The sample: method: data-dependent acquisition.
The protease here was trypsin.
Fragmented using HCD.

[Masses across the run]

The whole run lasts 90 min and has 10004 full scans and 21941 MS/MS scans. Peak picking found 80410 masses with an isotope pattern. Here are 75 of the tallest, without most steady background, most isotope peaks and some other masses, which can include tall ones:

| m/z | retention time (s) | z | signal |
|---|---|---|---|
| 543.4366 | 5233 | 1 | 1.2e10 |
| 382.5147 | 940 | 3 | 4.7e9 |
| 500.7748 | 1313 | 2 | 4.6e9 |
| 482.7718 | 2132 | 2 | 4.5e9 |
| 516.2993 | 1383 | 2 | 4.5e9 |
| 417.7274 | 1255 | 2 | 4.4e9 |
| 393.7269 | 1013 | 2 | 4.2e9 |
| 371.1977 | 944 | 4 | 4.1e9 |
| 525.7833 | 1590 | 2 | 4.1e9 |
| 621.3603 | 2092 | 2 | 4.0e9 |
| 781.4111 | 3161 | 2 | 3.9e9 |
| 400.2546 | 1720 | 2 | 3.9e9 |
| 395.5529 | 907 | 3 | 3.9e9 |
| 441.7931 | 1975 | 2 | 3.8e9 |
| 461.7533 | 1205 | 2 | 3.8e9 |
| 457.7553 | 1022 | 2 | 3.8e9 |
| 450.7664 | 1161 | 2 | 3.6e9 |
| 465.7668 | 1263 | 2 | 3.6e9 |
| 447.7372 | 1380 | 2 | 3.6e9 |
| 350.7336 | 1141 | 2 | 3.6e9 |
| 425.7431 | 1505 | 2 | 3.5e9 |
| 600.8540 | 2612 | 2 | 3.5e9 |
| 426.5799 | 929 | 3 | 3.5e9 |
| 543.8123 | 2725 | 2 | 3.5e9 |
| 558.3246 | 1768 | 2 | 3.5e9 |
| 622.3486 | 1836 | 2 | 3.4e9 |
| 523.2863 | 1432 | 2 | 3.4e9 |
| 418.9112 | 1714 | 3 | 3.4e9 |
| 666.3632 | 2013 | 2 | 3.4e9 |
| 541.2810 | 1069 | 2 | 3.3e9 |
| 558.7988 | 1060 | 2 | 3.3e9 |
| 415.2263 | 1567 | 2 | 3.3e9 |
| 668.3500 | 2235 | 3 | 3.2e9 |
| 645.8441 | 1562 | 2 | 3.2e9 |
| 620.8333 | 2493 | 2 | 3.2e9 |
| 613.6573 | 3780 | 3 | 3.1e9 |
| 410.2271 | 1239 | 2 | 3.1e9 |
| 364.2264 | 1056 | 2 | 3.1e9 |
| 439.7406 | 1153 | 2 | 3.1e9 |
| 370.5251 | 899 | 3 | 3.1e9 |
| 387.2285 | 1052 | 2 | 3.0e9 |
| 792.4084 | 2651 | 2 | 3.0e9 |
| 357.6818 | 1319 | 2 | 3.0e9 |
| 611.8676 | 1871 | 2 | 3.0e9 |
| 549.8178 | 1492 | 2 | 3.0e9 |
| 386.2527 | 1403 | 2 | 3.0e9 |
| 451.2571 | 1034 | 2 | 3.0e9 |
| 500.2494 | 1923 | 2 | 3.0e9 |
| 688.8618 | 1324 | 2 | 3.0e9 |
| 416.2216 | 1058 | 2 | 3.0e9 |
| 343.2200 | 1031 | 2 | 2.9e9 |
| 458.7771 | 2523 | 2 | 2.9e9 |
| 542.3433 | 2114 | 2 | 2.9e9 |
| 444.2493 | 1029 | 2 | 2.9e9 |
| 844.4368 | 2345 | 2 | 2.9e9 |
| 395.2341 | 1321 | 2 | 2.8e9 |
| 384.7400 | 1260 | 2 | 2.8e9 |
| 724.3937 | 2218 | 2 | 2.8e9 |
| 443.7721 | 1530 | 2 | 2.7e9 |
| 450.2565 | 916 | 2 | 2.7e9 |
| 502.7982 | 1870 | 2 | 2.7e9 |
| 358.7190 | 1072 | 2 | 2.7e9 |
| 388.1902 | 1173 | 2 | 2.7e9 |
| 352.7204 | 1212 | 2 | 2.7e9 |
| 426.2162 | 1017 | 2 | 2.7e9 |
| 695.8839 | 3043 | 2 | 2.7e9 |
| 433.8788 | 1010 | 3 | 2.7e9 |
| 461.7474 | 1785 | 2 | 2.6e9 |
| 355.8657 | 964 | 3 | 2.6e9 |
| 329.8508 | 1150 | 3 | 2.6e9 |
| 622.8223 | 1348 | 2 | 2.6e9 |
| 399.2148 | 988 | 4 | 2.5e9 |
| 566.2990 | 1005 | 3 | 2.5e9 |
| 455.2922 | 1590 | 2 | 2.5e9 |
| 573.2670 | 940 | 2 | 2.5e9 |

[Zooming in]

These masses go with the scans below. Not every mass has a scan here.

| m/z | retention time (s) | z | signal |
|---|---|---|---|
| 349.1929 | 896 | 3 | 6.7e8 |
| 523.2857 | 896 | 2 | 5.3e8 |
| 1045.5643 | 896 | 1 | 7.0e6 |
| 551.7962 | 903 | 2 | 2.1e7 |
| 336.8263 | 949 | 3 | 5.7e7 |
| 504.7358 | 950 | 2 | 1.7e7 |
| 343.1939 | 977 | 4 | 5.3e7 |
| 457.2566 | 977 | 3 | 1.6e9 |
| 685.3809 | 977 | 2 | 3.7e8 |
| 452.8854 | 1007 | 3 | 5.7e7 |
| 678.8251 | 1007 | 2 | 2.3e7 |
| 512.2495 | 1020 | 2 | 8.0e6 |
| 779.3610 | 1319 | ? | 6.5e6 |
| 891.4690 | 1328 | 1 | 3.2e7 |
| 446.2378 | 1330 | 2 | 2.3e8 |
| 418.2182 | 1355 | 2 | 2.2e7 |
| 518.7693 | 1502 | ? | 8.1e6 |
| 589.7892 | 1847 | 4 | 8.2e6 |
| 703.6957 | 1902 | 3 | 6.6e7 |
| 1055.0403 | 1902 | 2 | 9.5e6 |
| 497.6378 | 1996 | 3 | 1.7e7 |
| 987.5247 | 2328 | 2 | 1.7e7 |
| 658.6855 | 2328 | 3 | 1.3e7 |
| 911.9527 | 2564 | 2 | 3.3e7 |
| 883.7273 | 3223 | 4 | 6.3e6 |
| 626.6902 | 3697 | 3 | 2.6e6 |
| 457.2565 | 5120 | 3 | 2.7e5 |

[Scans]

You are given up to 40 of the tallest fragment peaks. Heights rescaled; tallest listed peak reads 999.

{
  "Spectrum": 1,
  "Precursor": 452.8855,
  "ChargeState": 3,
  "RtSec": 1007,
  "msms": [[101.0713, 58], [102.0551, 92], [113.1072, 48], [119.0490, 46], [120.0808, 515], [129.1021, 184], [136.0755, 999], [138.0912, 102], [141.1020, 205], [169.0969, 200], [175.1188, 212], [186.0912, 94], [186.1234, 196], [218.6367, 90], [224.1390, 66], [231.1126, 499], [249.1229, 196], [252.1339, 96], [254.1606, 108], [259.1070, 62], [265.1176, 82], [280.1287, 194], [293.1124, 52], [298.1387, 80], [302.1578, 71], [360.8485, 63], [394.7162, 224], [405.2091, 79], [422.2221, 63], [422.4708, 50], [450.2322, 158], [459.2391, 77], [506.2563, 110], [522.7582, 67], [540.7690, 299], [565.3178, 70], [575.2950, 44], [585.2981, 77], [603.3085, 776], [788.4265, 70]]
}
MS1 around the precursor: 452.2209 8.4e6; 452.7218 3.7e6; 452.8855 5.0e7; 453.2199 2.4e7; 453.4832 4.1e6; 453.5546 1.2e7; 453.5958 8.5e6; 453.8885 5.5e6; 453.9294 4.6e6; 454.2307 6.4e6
Fragment annotation: y1 +R = 175.12 | y3 +TE = 405.21 | y4 +T = 506.26 | y5 +P = 603.31 | y5^2 = 302.16 | y6 +K[Carbamidomethyl] = 788.43 | y6^2 = 394.72 | y7^2 +E = 459.24 | y8^2 +Y = 540.77 | y8^3 = 360.85 | y5-18 = 585.30 | y7-18^2 = 450.23 | b2-18 = 259.11 | a1 = 102.06 | a2 = 249.12 | internal-YE-28 = 265.12 | internal-YE = 293.11 | imm. F = 120.08 | imm. Y = 136.08
Peptide call: EFYEK[Carbamidomethyl]PTTER
Confidence in the match: 0.90
Lower-ranked matches: none

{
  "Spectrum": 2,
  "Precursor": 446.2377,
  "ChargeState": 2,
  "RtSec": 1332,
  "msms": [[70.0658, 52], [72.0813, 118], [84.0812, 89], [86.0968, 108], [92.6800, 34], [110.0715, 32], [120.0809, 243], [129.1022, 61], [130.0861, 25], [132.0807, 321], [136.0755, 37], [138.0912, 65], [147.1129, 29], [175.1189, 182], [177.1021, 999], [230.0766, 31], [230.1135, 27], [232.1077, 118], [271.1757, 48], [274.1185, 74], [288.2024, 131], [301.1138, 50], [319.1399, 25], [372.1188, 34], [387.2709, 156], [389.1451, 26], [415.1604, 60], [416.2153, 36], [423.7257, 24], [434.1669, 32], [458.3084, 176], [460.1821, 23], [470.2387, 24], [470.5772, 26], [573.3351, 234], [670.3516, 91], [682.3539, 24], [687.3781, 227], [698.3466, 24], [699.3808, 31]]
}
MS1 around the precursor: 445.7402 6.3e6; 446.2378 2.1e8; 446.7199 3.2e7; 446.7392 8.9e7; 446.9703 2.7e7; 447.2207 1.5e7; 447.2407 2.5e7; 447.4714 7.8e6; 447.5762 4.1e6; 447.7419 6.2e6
Fragment annotation: y1 +R = 175.12 | y2 +I = 288.20 | y3 +V = 387.27 | y4 +A = 458.31 | y5 +D = 573.34 | y6 +N = 687.38 | b2 +[Carbamidomethyl]-FN = 319.14 | b3 +D = 434.17 | y2-17 = 271.18 | y6-17 = 670.35 | a1 = 177.10 | internal-ND = 230.08 | internal-NDA = 301.11 | imm. V = 72.08 | imm. L/I = 86.10 | imm. F = 120.08
Peptide call: [Carbamidomethyl]-FNDAVIR
Confidence in the match: 0.90
Lower-ranked matches: none

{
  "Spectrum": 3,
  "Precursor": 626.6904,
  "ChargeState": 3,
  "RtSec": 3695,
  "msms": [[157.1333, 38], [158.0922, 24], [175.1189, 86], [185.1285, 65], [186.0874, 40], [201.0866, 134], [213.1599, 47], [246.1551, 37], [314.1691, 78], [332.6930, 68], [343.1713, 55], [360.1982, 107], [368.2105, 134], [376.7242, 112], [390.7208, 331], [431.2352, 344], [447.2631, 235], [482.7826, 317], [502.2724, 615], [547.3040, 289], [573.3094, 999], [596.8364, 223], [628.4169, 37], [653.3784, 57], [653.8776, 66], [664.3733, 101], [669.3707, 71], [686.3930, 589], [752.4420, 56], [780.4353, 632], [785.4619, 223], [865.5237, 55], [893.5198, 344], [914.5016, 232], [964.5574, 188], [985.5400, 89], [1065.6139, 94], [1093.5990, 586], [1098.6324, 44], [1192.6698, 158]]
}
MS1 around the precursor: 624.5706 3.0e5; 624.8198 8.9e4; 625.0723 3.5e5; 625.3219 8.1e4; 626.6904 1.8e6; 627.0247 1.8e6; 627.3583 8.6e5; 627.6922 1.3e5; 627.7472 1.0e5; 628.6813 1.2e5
Fragment annotation: y1 +R = 175.12 | y2 +A = 246.16 | y3 +N = 360.20 | y4 +A = 431.24 | y5 +A = 502.27 | y6 +A = 573.31 | y7 +L = 686.39 | y8 +V = 785.46 | y9 +E = 914.50 | y10 +A = 985.54 | y11 +L = 1098.63 | b7 = 780.44 | b7^2 = 390.72 | b8 +L = 893.52 | b8^2 = 447.26 | b9 +A = 964.56 | b9^2 = 482.78 | b10 +E = 1093.60 | b10^2 = 547.30 | b11 +V = 1192.67 | b11^2 = 596.84 | b12^2 +L = 653.38 | y1-17 = 158.09 | y3-17 = 343.17 | y7-17 = 669.37 | a7 = 752.44 | a8 = 865.52 | internal-LA-28 = 157.13 | internal-LA = 185.13 | internal-AN = 186.09 | internal-EA = 201.09 | internal-VL = 213.16 | internal-LEA = 314.17 | b12^2 M+1 = 653.88
Peptide call: RAE[Dehydrated]LEAKLAEVLAAANAR
Confidence in the match: 0.35
Lower-ranked matches: RAELE[Dehydrated]AKLAEVLAAANAR, 0.35
Too few site-determining ions to place the modification firmly.

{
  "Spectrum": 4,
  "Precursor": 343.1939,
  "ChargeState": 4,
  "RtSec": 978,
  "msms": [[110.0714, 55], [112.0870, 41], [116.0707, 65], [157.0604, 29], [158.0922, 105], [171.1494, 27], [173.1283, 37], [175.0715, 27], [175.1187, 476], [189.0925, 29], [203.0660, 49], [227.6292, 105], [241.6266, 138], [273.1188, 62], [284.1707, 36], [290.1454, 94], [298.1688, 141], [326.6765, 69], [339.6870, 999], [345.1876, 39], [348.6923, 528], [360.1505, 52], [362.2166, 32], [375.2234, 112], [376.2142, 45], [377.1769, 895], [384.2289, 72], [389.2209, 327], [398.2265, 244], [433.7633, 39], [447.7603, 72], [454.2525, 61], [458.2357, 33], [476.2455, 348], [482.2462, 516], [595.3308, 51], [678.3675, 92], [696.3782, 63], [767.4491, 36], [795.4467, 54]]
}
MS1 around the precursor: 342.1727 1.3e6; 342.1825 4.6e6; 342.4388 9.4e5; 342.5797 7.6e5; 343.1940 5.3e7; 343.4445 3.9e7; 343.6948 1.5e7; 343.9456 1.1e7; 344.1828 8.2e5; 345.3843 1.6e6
Fragment annotation: y1 +R = 175.12 | y2 +D = 290.15 | y3 +S = 377.18 | y3^2 = 189.09 | y4 +V = 476.25 | b3 +RTS = 345.19 | b4 +H = 482.25 | b4^2 = 241.63 | b5 +I = 595.33 | b5^2 = 298.17 | b6 +T = 696.38 | b6^2 = 348.69 | b7 +V = 795.45 | b7^2 = 398.23 | b8^2 +V = 447.76 | y1-17 = 158.09 | y2-17 = 273.12 | y3-17 = 360.15 | y4-18 = 458.24 | b6-18 = 678.37 | b6-18^2 = 339.69 | b7-18^2 = 389.22 | a4 = 454.25 | a7 = 767.45 | internal-SD-28 = 175.07 | internal-SD = 203.07 | imm. H = 110.07 | imm. R-17 = 112.09
Peptide call: RTSHITVVVSDR
Confidence in the match: 0.99
Lower-ranked matches: none

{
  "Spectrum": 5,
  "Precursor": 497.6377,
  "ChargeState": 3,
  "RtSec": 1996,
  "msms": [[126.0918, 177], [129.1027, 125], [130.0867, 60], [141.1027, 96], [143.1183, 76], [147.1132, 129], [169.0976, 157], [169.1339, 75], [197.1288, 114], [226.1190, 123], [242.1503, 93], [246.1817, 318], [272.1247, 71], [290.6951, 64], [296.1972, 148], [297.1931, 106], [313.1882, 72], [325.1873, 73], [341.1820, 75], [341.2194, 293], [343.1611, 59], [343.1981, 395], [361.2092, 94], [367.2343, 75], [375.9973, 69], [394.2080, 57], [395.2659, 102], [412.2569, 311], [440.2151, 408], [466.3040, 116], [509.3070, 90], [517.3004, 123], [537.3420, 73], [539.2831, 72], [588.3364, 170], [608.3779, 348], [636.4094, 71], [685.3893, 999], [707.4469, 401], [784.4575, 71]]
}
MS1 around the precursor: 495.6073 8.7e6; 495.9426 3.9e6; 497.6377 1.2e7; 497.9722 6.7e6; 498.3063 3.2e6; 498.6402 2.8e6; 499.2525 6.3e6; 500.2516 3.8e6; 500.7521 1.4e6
Fragment annotation: y1 +K = 147.11 | y2 +V = 246.18 | y3 +D = 361.21 | y5 +GV = 517.30 | y6 +A = 588.34 | y7 +P = 685.39 | y7^2 = 343.20 | y8 +V = 784.46 | b3 +[Acetyl]-VAK = 341.22 | b4 +A = 412.26 | b5 +P = 509.31 | b6 +V = 608.38 | b7 +V = 707.45 | y1-18 = 129.10 | y1-17 = 130.09 | internal-AP-28 = 141.10 | internal-AP = 169.10 | internal-PV-28 = 169.13 | internal-PV = 197.13 | internal-PAG = 226.12 | internal-GVD = 272.12 | internal-PVV = 296.20 | internal-KAP = 297.19 | internal-VPAG = 325.19 | internal-AGVD = 343.16 | internal-APVV = 367.23 | internal-PVVV = 395.27 | internal-PAGVD = 440.22 | internal-PAGVDV = 539.28
Peptide call: [Acetyl]-VAKAPVVVPAGVDVK
Confidence in the match: 0.55
Lower-ranked matches: VAK[Acetyl]APVVVPAGVDVK, 0.30
Too few site-determining ions to place the modification firmly.

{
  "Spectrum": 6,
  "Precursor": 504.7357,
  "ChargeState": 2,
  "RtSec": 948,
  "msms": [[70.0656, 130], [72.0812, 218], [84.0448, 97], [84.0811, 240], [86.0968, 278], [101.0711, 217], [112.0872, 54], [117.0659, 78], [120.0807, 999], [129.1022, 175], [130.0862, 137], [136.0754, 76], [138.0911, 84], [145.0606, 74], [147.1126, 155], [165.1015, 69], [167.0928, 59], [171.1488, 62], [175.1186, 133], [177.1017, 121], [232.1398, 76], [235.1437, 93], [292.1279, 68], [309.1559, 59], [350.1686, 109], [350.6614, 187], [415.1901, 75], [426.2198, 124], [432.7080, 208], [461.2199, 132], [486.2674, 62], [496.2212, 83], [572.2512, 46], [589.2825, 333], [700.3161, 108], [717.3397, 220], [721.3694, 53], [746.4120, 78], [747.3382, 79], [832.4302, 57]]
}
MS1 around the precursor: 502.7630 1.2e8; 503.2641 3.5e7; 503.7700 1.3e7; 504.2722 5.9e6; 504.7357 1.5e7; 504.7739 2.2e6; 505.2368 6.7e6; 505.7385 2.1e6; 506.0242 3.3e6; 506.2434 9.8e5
Fragment annotation: y1 +R = 175.12 | y2 +G = 232.14 | y3 +H[Carbamidomethyl] = 426.22 | y4 +Y = 589.28 | y5 +Q = 717.34 | y6^2 +F = 432.71 | y7^2 +G = 461.22 | b2 +SG = 145.06 | b3 +F = 292.13 | y4-17 = 572.25 | y5-17 = 700.32 | y5-17^2 = 350.66 | a2 = 117.07 | parent-17^2 = 496.22 | imm. Q-17 = 84.04 | imm. Q = 101.07 | imm. R-17 = 112.09 | imm. F = 120.08 | imm. Y = 136.08
Peptide call: SGFQYH[Carbamidomethyl]GR
Confidence in the match: 0.90
Lower-ranked matches: none

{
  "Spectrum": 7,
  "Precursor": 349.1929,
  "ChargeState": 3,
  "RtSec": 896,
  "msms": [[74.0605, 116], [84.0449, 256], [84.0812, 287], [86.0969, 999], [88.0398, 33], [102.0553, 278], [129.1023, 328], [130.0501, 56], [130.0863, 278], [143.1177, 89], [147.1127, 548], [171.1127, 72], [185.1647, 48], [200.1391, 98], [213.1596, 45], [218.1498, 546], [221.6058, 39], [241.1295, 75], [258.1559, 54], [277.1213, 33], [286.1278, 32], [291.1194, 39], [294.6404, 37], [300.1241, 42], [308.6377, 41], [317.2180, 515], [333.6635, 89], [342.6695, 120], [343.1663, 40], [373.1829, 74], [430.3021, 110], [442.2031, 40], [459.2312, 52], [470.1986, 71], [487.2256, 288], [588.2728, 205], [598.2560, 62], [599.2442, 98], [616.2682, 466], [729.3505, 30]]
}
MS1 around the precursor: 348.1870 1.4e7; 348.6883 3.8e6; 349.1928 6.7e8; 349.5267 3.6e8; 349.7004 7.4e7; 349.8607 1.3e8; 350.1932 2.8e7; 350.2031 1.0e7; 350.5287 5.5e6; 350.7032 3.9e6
Fragment annotation: y1 +K = 147.11 | y1^2 = 74.06 | y2 +A = 218.15 | y3 +V = 317.22 | y4 +I = 430.30 | b2 +TR = 258.16 | b3 +D = 373.18 | b4 +N = 487.23 | b5 +E = 616.27 | b5^2 = 308.64 | b6 +I = 729.35 | y1-18 = 129.10 | y1-17 = 130.09 | y2-18 = 200.14 | b2-17 = 241.13 | b4-17 = 470.20 | b5-18 = 598.26 | b5-17 = 599.24 | b5-17^2 = 300.12 | a4 = 459.23 | a5 = 588.27 | internal-VA-28 = 143.12 | internal-VA = 171.11 | internal-IV-28 = 185.16 | internal-IV = 213.16 | imm. E-18 = 84.04 | imm. K-17 = 84.08 | imm. L/I = 86.10 | imm. D = 88.04 | imm. E = 102.06
Peptide call: TRDNEIVAK
Confidence in the match: 0.99
Lower-ranked matches: none

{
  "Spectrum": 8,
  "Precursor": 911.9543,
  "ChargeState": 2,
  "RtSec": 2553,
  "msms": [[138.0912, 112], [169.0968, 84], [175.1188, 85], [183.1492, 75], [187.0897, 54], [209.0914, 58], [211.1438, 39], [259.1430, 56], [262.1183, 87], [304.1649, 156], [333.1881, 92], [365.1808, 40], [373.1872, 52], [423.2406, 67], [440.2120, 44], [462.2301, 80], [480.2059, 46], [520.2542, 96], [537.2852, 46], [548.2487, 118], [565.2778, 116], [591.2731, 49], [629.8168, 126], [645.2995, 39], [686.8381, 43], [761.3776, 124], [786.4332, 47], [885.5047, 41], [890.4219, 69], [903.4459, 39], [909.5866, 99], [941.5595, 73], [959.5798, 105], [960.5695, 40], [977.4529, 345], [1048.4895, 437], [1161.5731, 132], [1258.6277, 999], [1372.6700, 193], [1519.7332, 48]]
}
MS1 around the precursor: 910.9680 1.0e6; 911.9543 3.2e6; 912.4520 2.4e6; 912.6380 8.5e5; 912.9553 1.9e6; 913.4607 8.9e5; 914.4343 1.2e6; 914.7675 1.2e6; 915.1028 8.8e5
Fragment annotation: y1 +R = 175.12 | y3 +GT = 333.19 | y4 +E = 462.23 | y5 +E = 591.27 | y6 +K[Acetyl] = 761.38 | y7 +E = 890.42 | y8 +S = 977.45 | y9 +A = 1048.49 | y10 +I = 1161.57 | y11 +P = 1258.63 | y11^2 = 629.82 | y12 +N = 1372.67 | y12^2 = 686.84 | y13 +F = 1519.73 | b3 +VGF = 304.16 | b5 +FN = 565.28 | y2-17 = 259.14 | b5-17 = 548.25 | b6-17 = 645.30 | a5 = 537.29 | parent-17^2 = 903.45 | internal-PI-28 = 183.15 | internal-PI = 211.14 | internal-FN = 262.12
Peptide call: VGFFNPIASEK[Acetyl]EEGTR
Confidence in the match: 0.90
Lower-ranked matches: none

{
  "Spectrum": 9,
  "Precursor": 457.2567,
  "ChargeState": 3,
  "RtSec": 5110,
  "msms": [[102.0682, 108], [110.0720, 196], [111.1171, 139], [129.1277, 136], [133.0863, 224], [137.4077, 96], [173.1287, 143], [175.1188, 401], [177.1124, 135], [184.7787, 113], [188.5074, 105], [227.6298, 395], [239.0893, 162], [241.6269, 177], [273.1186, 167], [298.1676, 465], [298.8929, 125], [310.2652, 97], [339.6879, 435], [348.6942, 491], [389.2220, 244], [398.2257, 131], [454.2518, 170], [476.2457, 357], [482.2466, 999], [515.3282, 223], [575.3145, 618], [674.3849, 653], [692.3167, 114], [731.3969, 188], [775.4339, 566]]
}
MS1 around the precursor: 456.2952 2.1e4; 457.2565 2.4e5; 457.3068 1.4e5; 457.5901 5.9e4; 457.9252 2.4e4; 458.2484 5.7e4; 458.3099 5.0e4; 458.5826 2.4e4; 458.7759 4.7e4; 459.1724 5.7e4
The same neutral mass as scan 4, in a different charge state, but 69 min later. Recurring here: scan 4's b4, b4^2, b5^2, b6^2, b7^2, y1 and y4.
Fragment annotation: y1 +R = 175.12 | y4 +VSD = 476.25 | y5 +V = 575.31 | y6 +V = 674.38 | y7 +T = 775.43 | b4 = 482.25 | b4^2 = 241.63 | b5^2 +I = 298.17 | b6^2 +T = 348.69 | b7^2 +V = 398.23 | y2-17 = 273.12 | b6-18^2 = 339.69 | b7-18^2 = 389.22 | a4 = 454.25 | imm. H = 110.07
Peptide call: RTSHITVVVSDR
Confidence in the match: 0.99
Lower-ranked matches: none

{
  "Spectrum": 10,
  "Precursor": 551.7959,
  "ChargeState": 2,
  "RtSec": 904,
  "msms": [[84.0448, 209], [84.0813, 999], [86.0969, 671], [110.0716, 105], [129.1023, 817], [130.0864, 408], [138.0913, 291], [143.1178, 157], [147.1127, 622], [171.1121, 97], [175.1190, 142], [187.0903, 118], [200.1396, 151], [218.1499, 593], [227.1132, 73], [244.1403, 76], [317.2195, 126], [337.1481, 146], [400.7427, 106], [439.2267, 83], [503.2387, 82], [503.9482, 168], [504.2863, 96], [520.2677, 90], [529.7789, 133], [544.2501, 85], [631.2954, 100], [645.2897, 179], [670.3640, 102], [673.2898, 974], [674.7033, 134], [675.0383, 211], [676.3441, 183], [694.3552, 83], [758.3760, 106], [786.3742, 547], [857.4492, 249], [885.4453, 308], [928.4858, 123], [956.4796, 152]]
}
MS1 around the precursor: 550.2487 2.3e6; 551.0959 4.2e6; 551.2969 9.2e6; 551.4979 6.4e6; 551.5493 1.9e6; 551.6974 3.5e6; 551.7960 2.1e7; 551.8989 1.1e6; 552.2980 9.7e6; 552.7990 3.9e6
Compared with scan 7, the neutral mass is about 57.02 Da heavier. The peaks in common include scan 7's y1, y2 and y3. Shifted by that mass, divided by the ion's charge: scan 7's b4 to 544.25, b5 to 673.29, b5^2 to 337.15, b6 to 786.37.
Fragment annotation: y1 +K = 147.11 | y2 +A = 218.15 | y3 +V = 317.22 | b4 = 544.25 | b5 +E = 673.29 | b5^2 = 337.15 | b6 +I = 786.37 | b7 +V = 885.45 | b8 +A = 956.48 | y1-18 = 129.10 | y1-17 = 130.09 | y2-18 = 200.14 | a6 = 758.38 | a7 = 857.45 | a8 = 928.49 | internal-VA-28 = 143.12 | internal-VA = 171.11 | imm. E-18 = 84.04 | imm. K-17 = 84.08 | imm. L/I = 86.10
Peptide call: [Carbamidomethyl]-TRDNEIVAK
Confidence in the match: 0.55
Lower-ranked matches: TRD[Carbamidomethyl]NEIVAK, 0.15
Too few site-determining ions to place the modification firmly.

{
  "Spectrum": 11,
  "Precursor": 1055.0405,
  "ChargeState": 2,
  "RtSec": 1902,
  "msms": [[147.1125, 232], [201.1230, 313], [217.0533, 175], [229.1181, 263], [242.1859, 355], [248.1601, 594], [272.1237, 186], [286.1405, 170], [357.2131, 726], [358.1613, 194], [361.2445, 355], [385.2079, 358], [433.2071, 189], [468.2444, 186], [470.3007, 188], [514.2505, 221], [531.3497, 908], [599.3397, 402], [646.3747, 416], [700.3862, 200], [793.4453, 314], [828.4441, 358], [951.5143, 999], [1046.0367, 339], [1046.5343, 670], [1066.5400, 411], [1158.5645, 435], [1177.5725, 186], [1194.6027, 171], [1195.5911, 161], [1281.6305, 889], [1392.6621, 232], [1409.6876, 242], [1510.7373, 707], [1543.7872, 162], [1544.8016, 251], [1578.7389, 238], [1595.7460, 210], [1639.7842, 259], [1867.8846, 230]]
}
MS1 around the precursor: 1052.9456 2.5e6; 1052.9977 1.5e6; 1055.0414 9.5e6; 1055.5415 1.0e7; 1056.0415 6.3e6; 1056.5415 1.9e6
Fragment annotation: y1 +K = 147.11 | y2 +T = 248.16 | y3 +L = 361.24 | y4 +K[Acetyl] = 531.35 | y5 +D = 646.37 | y6 +F = 793.45 | y8 +GT = 951.51 | y9 +D = 1066.54 | y10 +Q = 1194.60 | y11 +S = 1281.63 | y12 +Q = 1409.69 | y13 +T = 1510.74 | y14 +E = 1639.78 | y16 +DL = 1867.88 | b2 +LK = 242.19 | b3 +D = 357.21 | b4 +L = 470.30 | b5 +E = 599.34 | b6 +T = 700.39 | b7 +Q = 828.44 | b10 +SQD = 1158.56 | b14 = 1578.74 | y10-17 = 1177.57 | y12-17 = 1392.66 | parent-18^2 = 1046.04 | parent-17^2 = 1046.53 | internal-DL-28 = 201.12 | internal-DL = 229.12 | internal-DK[Acetyl] = 286.14 | internal-DLE = 358.16 | internal-FDK[Acetyl] = 433.21
Peptide call: LKDLETQSQDGTFDK[Acetyl]LTK
Confidence in the match: 0.90
Lower-ranked matches: none

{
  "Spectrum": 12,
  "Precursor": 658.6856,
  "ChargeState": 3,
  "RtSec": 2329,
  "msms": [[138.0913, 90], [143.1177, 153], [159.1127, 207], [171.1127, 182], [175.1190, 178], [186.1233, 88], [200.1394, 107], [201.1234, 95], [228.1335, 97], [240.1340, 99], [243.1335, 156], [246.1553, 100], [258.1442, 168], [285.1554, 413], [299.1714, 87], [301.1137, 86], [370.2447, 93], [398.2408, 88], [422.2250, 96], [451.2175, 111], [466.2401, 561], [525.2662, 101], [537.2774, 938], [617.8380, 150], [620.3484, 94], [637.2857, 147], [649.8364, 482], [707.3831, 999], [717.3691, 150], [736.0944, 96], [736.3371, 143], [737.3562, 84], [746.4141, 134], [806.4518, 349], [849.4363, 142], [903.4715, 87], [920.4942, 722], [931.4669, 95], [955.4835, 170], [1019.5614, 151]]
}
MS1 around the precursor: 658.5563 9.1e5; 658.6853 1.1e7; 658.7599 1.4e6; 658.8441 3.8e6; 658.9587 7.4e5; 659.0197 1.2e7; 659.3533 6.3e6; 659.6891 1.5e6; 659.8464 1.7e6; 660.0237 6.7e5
Fragment annotation: y1 +R = 175.12 | y2 +A = 246.16 | y4 +GY = 466.24 | y5 +A = 537.28 | y6 +K[Acetyl] = 707.38 | y7 +V = 806.45 | y8 +N = 920.49 | y9 +V = 1019.56 | b2 +VA = 171.11 | b3 +N = 285.16 | b4 +L = 398.24 | b10 = 955.48 | y8-17 = 903.47 | b6-17 = 525.27 | a2 = 143.12 | a4 = 370.24 | internal-NL-28 = 200.14 | internal-SL = 201.12 | internal-NL = 228.13 | internal-LGS-18 = 240.13 | internal-LGS = 258.14 | internal-ANL = 299.17 | internal-GDQ = 301.11
Peptide call: VANLGSLGDQVNVK[Acetyl]AGYAR
Confidence in the match: 0.90
Lower-ranked matches: none

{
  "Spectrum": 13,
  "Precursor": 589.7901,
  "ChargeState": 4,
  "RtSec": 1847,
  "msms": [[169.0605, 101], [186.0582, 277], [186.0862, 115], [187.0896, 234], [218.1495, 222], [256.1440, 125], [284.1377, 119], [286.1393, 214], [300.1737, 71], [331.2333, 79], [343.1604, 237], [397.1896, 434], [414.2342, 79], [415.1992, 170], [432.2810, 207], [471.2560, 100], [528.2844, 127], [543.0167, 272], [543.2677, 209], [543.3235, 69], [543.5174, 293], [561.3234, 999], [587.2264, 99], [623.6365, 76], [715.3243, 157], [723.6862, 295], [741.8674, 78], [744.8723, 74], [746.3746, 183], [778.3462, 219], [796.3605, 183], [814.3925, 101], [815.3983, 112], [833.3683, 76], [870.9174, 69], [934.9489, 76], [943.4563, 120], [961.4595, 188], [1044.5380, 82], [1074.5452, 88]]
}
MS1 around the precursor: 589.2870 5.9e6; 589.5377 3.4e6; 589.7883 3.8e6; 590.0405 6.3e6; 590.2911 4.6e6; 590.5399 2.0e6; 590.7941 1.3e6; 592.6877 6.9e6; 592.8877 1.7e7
Fragment annotation: y9 = 1044.54 | y13^2 = 741.87 | y14^2 +F = 815.40 | y18^3 = 723.69 | y18^4 = 543.02 | b2 +AN = 186.09 | y4-18 = 414.23 | y15-17^2 = 870.92 | y16-17^2 = 934.95 | b2-17 = 169.06 | y18^4 M+1 = 543.27 | y18^4 M+2 = 543.52
Peptide call: ANPWQQFAETHNK[Acetyl]GDRVEGK picked at isotope +2
Confidence in the match: 0.75
Lower-ranked matches: ANPWQQFAETHNKGDRVEGK[Acetyl] picked at isotope +2, 0.15
Too few site-determining ions to place the modification firmly.

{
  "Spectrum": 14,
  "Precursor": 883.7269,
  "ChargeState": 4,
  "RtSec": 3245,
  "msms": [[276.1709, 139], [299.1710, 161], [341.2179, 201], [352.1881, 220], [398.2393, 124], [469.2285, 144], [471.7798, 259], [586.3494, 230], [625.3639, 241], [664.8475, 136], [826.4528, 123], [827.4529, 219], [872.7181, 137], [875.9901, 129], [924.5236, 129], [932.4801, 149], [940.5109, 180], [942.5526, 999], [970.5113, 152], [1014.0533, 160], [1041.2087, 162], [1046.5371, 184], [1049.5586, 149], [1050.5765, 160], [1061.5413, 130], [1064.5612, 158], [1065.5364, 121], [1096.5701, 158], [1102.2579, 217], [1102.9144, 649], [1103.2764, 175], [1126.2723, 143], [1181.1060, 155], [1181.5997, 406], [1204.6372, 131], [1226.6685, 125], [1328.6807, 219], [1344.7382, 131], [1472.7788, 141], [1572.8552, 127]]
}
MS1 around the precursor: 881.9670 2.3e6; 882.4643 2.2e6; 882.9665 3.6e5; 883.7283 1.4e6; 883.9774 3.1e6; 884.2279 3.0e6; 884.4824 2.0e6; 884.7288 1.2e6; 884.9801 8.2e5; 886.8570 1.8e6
Fragment annotation: y8 = 942.55 | y8^2 = 471.78 | y10^2 +TK = 586.35 | y13 +EGD = 1472.78 | y21^2 = 1204.64 | y28^3 = 1064.56 | y29^3 +I = 1102.26 | b3 +[Carbamidomethyl]-VAI = 341.22 | b6 +ANV = 625.36 | b21^2 = 1181.11 | internal-IAN = 299.17 | internal-IANV = 398.24 | internal-PELE = 469.23 | b21^2 M+1 = 1181.60
Peptide call: [Carbamidomethyl]-VAIANVLKEEGFIEDFKVEGDTKPELELTLK
Confidence in the match: 0.30
Lower-ranked matches: none

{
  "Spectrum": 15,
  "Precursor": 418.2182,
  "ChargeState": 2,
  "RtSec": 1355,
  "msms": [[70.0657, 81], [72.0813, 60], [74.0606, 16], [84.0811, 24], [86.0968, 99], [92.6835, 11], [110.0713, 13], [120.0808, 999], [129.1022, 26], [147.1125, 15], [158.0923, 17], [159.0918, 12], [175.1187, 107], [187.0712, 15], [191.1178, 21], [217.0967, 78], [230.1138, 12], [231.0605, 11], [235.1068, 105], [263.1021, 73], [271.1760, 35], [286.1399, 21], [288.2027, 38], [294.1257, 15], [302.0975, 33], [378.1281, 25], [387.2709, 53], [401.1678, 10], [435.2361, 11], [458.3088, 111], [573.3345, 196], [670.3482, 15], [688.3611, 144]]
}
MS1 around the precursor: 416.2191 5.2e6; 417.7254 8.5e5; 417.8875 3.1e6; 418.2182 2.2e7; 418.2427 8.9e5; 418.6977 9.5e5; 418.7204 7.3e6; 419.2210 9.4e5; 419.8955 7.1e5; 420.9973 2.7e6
Compared with scan 2, the neutral mass is about 56.04 Da lighter. The peaks in common include that scan's y1, y2, y3, y4 and y5. Moved by the same mass: scan 2's b2 to 263.10, b3 to 378.13.
Fragment annotation: y1 +R = 175.12 | y2 +I = 288.20 | y3 +V = 387.27 | y4 +A = 458.31 | y5 +D = 573.33 | y6 +N[Deamidated] = 688.36 | b2 +FN[Deamidated] = 263.10 | b3 +D = 378.13 | y1-17 = 158.09 | y2-17 = 271.18 | y6-18 = 670.35 | a2 = 235.11 | internal-DA = 187.07 | internal-N[Deamidated]D = 231.06 | internal-DAV = 286.14 | internal-N[Deamidated]DA = 302.10 | internal-N[Deamidated]DAV = 401.17 | imm. V = 72.08 | imm. L/I = 86.10 | imm. F = 120.08
Peptide call: FN[Deamidated]DAVIR
Confidence in the match: 0.99
Lower-ranked matches: none

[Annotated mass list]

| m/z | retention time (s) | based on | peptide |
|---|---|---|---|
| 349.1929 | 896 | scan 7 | TRDNEIVAK |
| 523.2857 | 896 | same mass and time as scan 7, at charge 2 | TRDNEIVAK |
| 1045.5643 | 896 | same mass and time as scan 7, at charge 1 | TRDNEIVAK |
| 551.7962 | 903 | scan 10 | [Carbamidomethyl]-TRDNEIVAK (uncertain) |
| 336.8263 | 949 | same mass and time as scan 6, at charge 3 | SGFQYH[Carbamidomethyl]GR |
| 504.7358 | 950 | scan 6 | SGFQYH[Carbamidomethyl]GR |
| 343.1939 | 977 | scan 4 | RTSHITVVVSDR |
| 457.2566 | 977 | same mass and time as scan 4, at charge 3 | RTSHITVVVSDR |
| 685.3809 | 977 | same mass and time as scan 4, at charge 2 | RTSHITVVVSDR |
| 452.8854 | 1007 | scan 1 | EFYEK[Carbamidomethyl]PTTER |
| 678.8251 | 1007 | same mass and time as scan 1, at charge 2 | EFYEK[Carbamidomethyl]PTTER |
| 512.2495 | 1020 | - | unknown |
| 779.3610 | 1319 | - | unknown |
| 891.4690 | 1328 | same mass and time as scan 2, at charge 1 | [Carbamidomethyl]-FNDAVIR |
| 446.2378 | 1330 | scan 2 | [Carbamidomethyl]-FNDAVIR |
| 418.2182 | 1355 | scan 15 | FN[Deamidated]DAVIR |
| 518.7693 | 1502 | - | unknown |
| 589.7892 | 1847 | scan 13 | ANPWQQFAETHNK[Acetyl]GDRVEGK picked at isotope +2 (site uncertain) |
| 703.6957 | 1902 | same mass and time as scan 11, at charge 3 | LKDLETQSQDGTFDK[Acetyl]LTK |
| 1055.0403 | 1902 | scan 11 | LKDLETQSQDGTFDK[Acetyl]LTK |
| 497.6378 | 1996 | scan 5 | [Acetyl]-VAKAPVVVPAGVDVK (site uncertain) |
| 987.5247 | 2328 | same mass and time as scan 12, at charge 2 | VANLGSLGDQVNVK[Acetyl]AGYAR |
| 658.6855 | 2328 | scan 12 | VANLGSLGDQVNVK[Acetyl]AGYAR |
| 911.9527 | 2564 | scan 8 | VGFFNPIASEK[Acetyl]EEGTR |
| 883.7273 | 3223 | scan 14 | [Carbamidomethyl]-VAIANVLKEEGFIEDFKVEGDTKPELELTLK (only a guess) |
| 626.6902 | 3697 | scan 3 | RAE[Dehydrated]LEAKLAEVLAAANAR (only a guess) |
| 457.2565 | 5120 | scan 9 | RTSHITVVVSDR |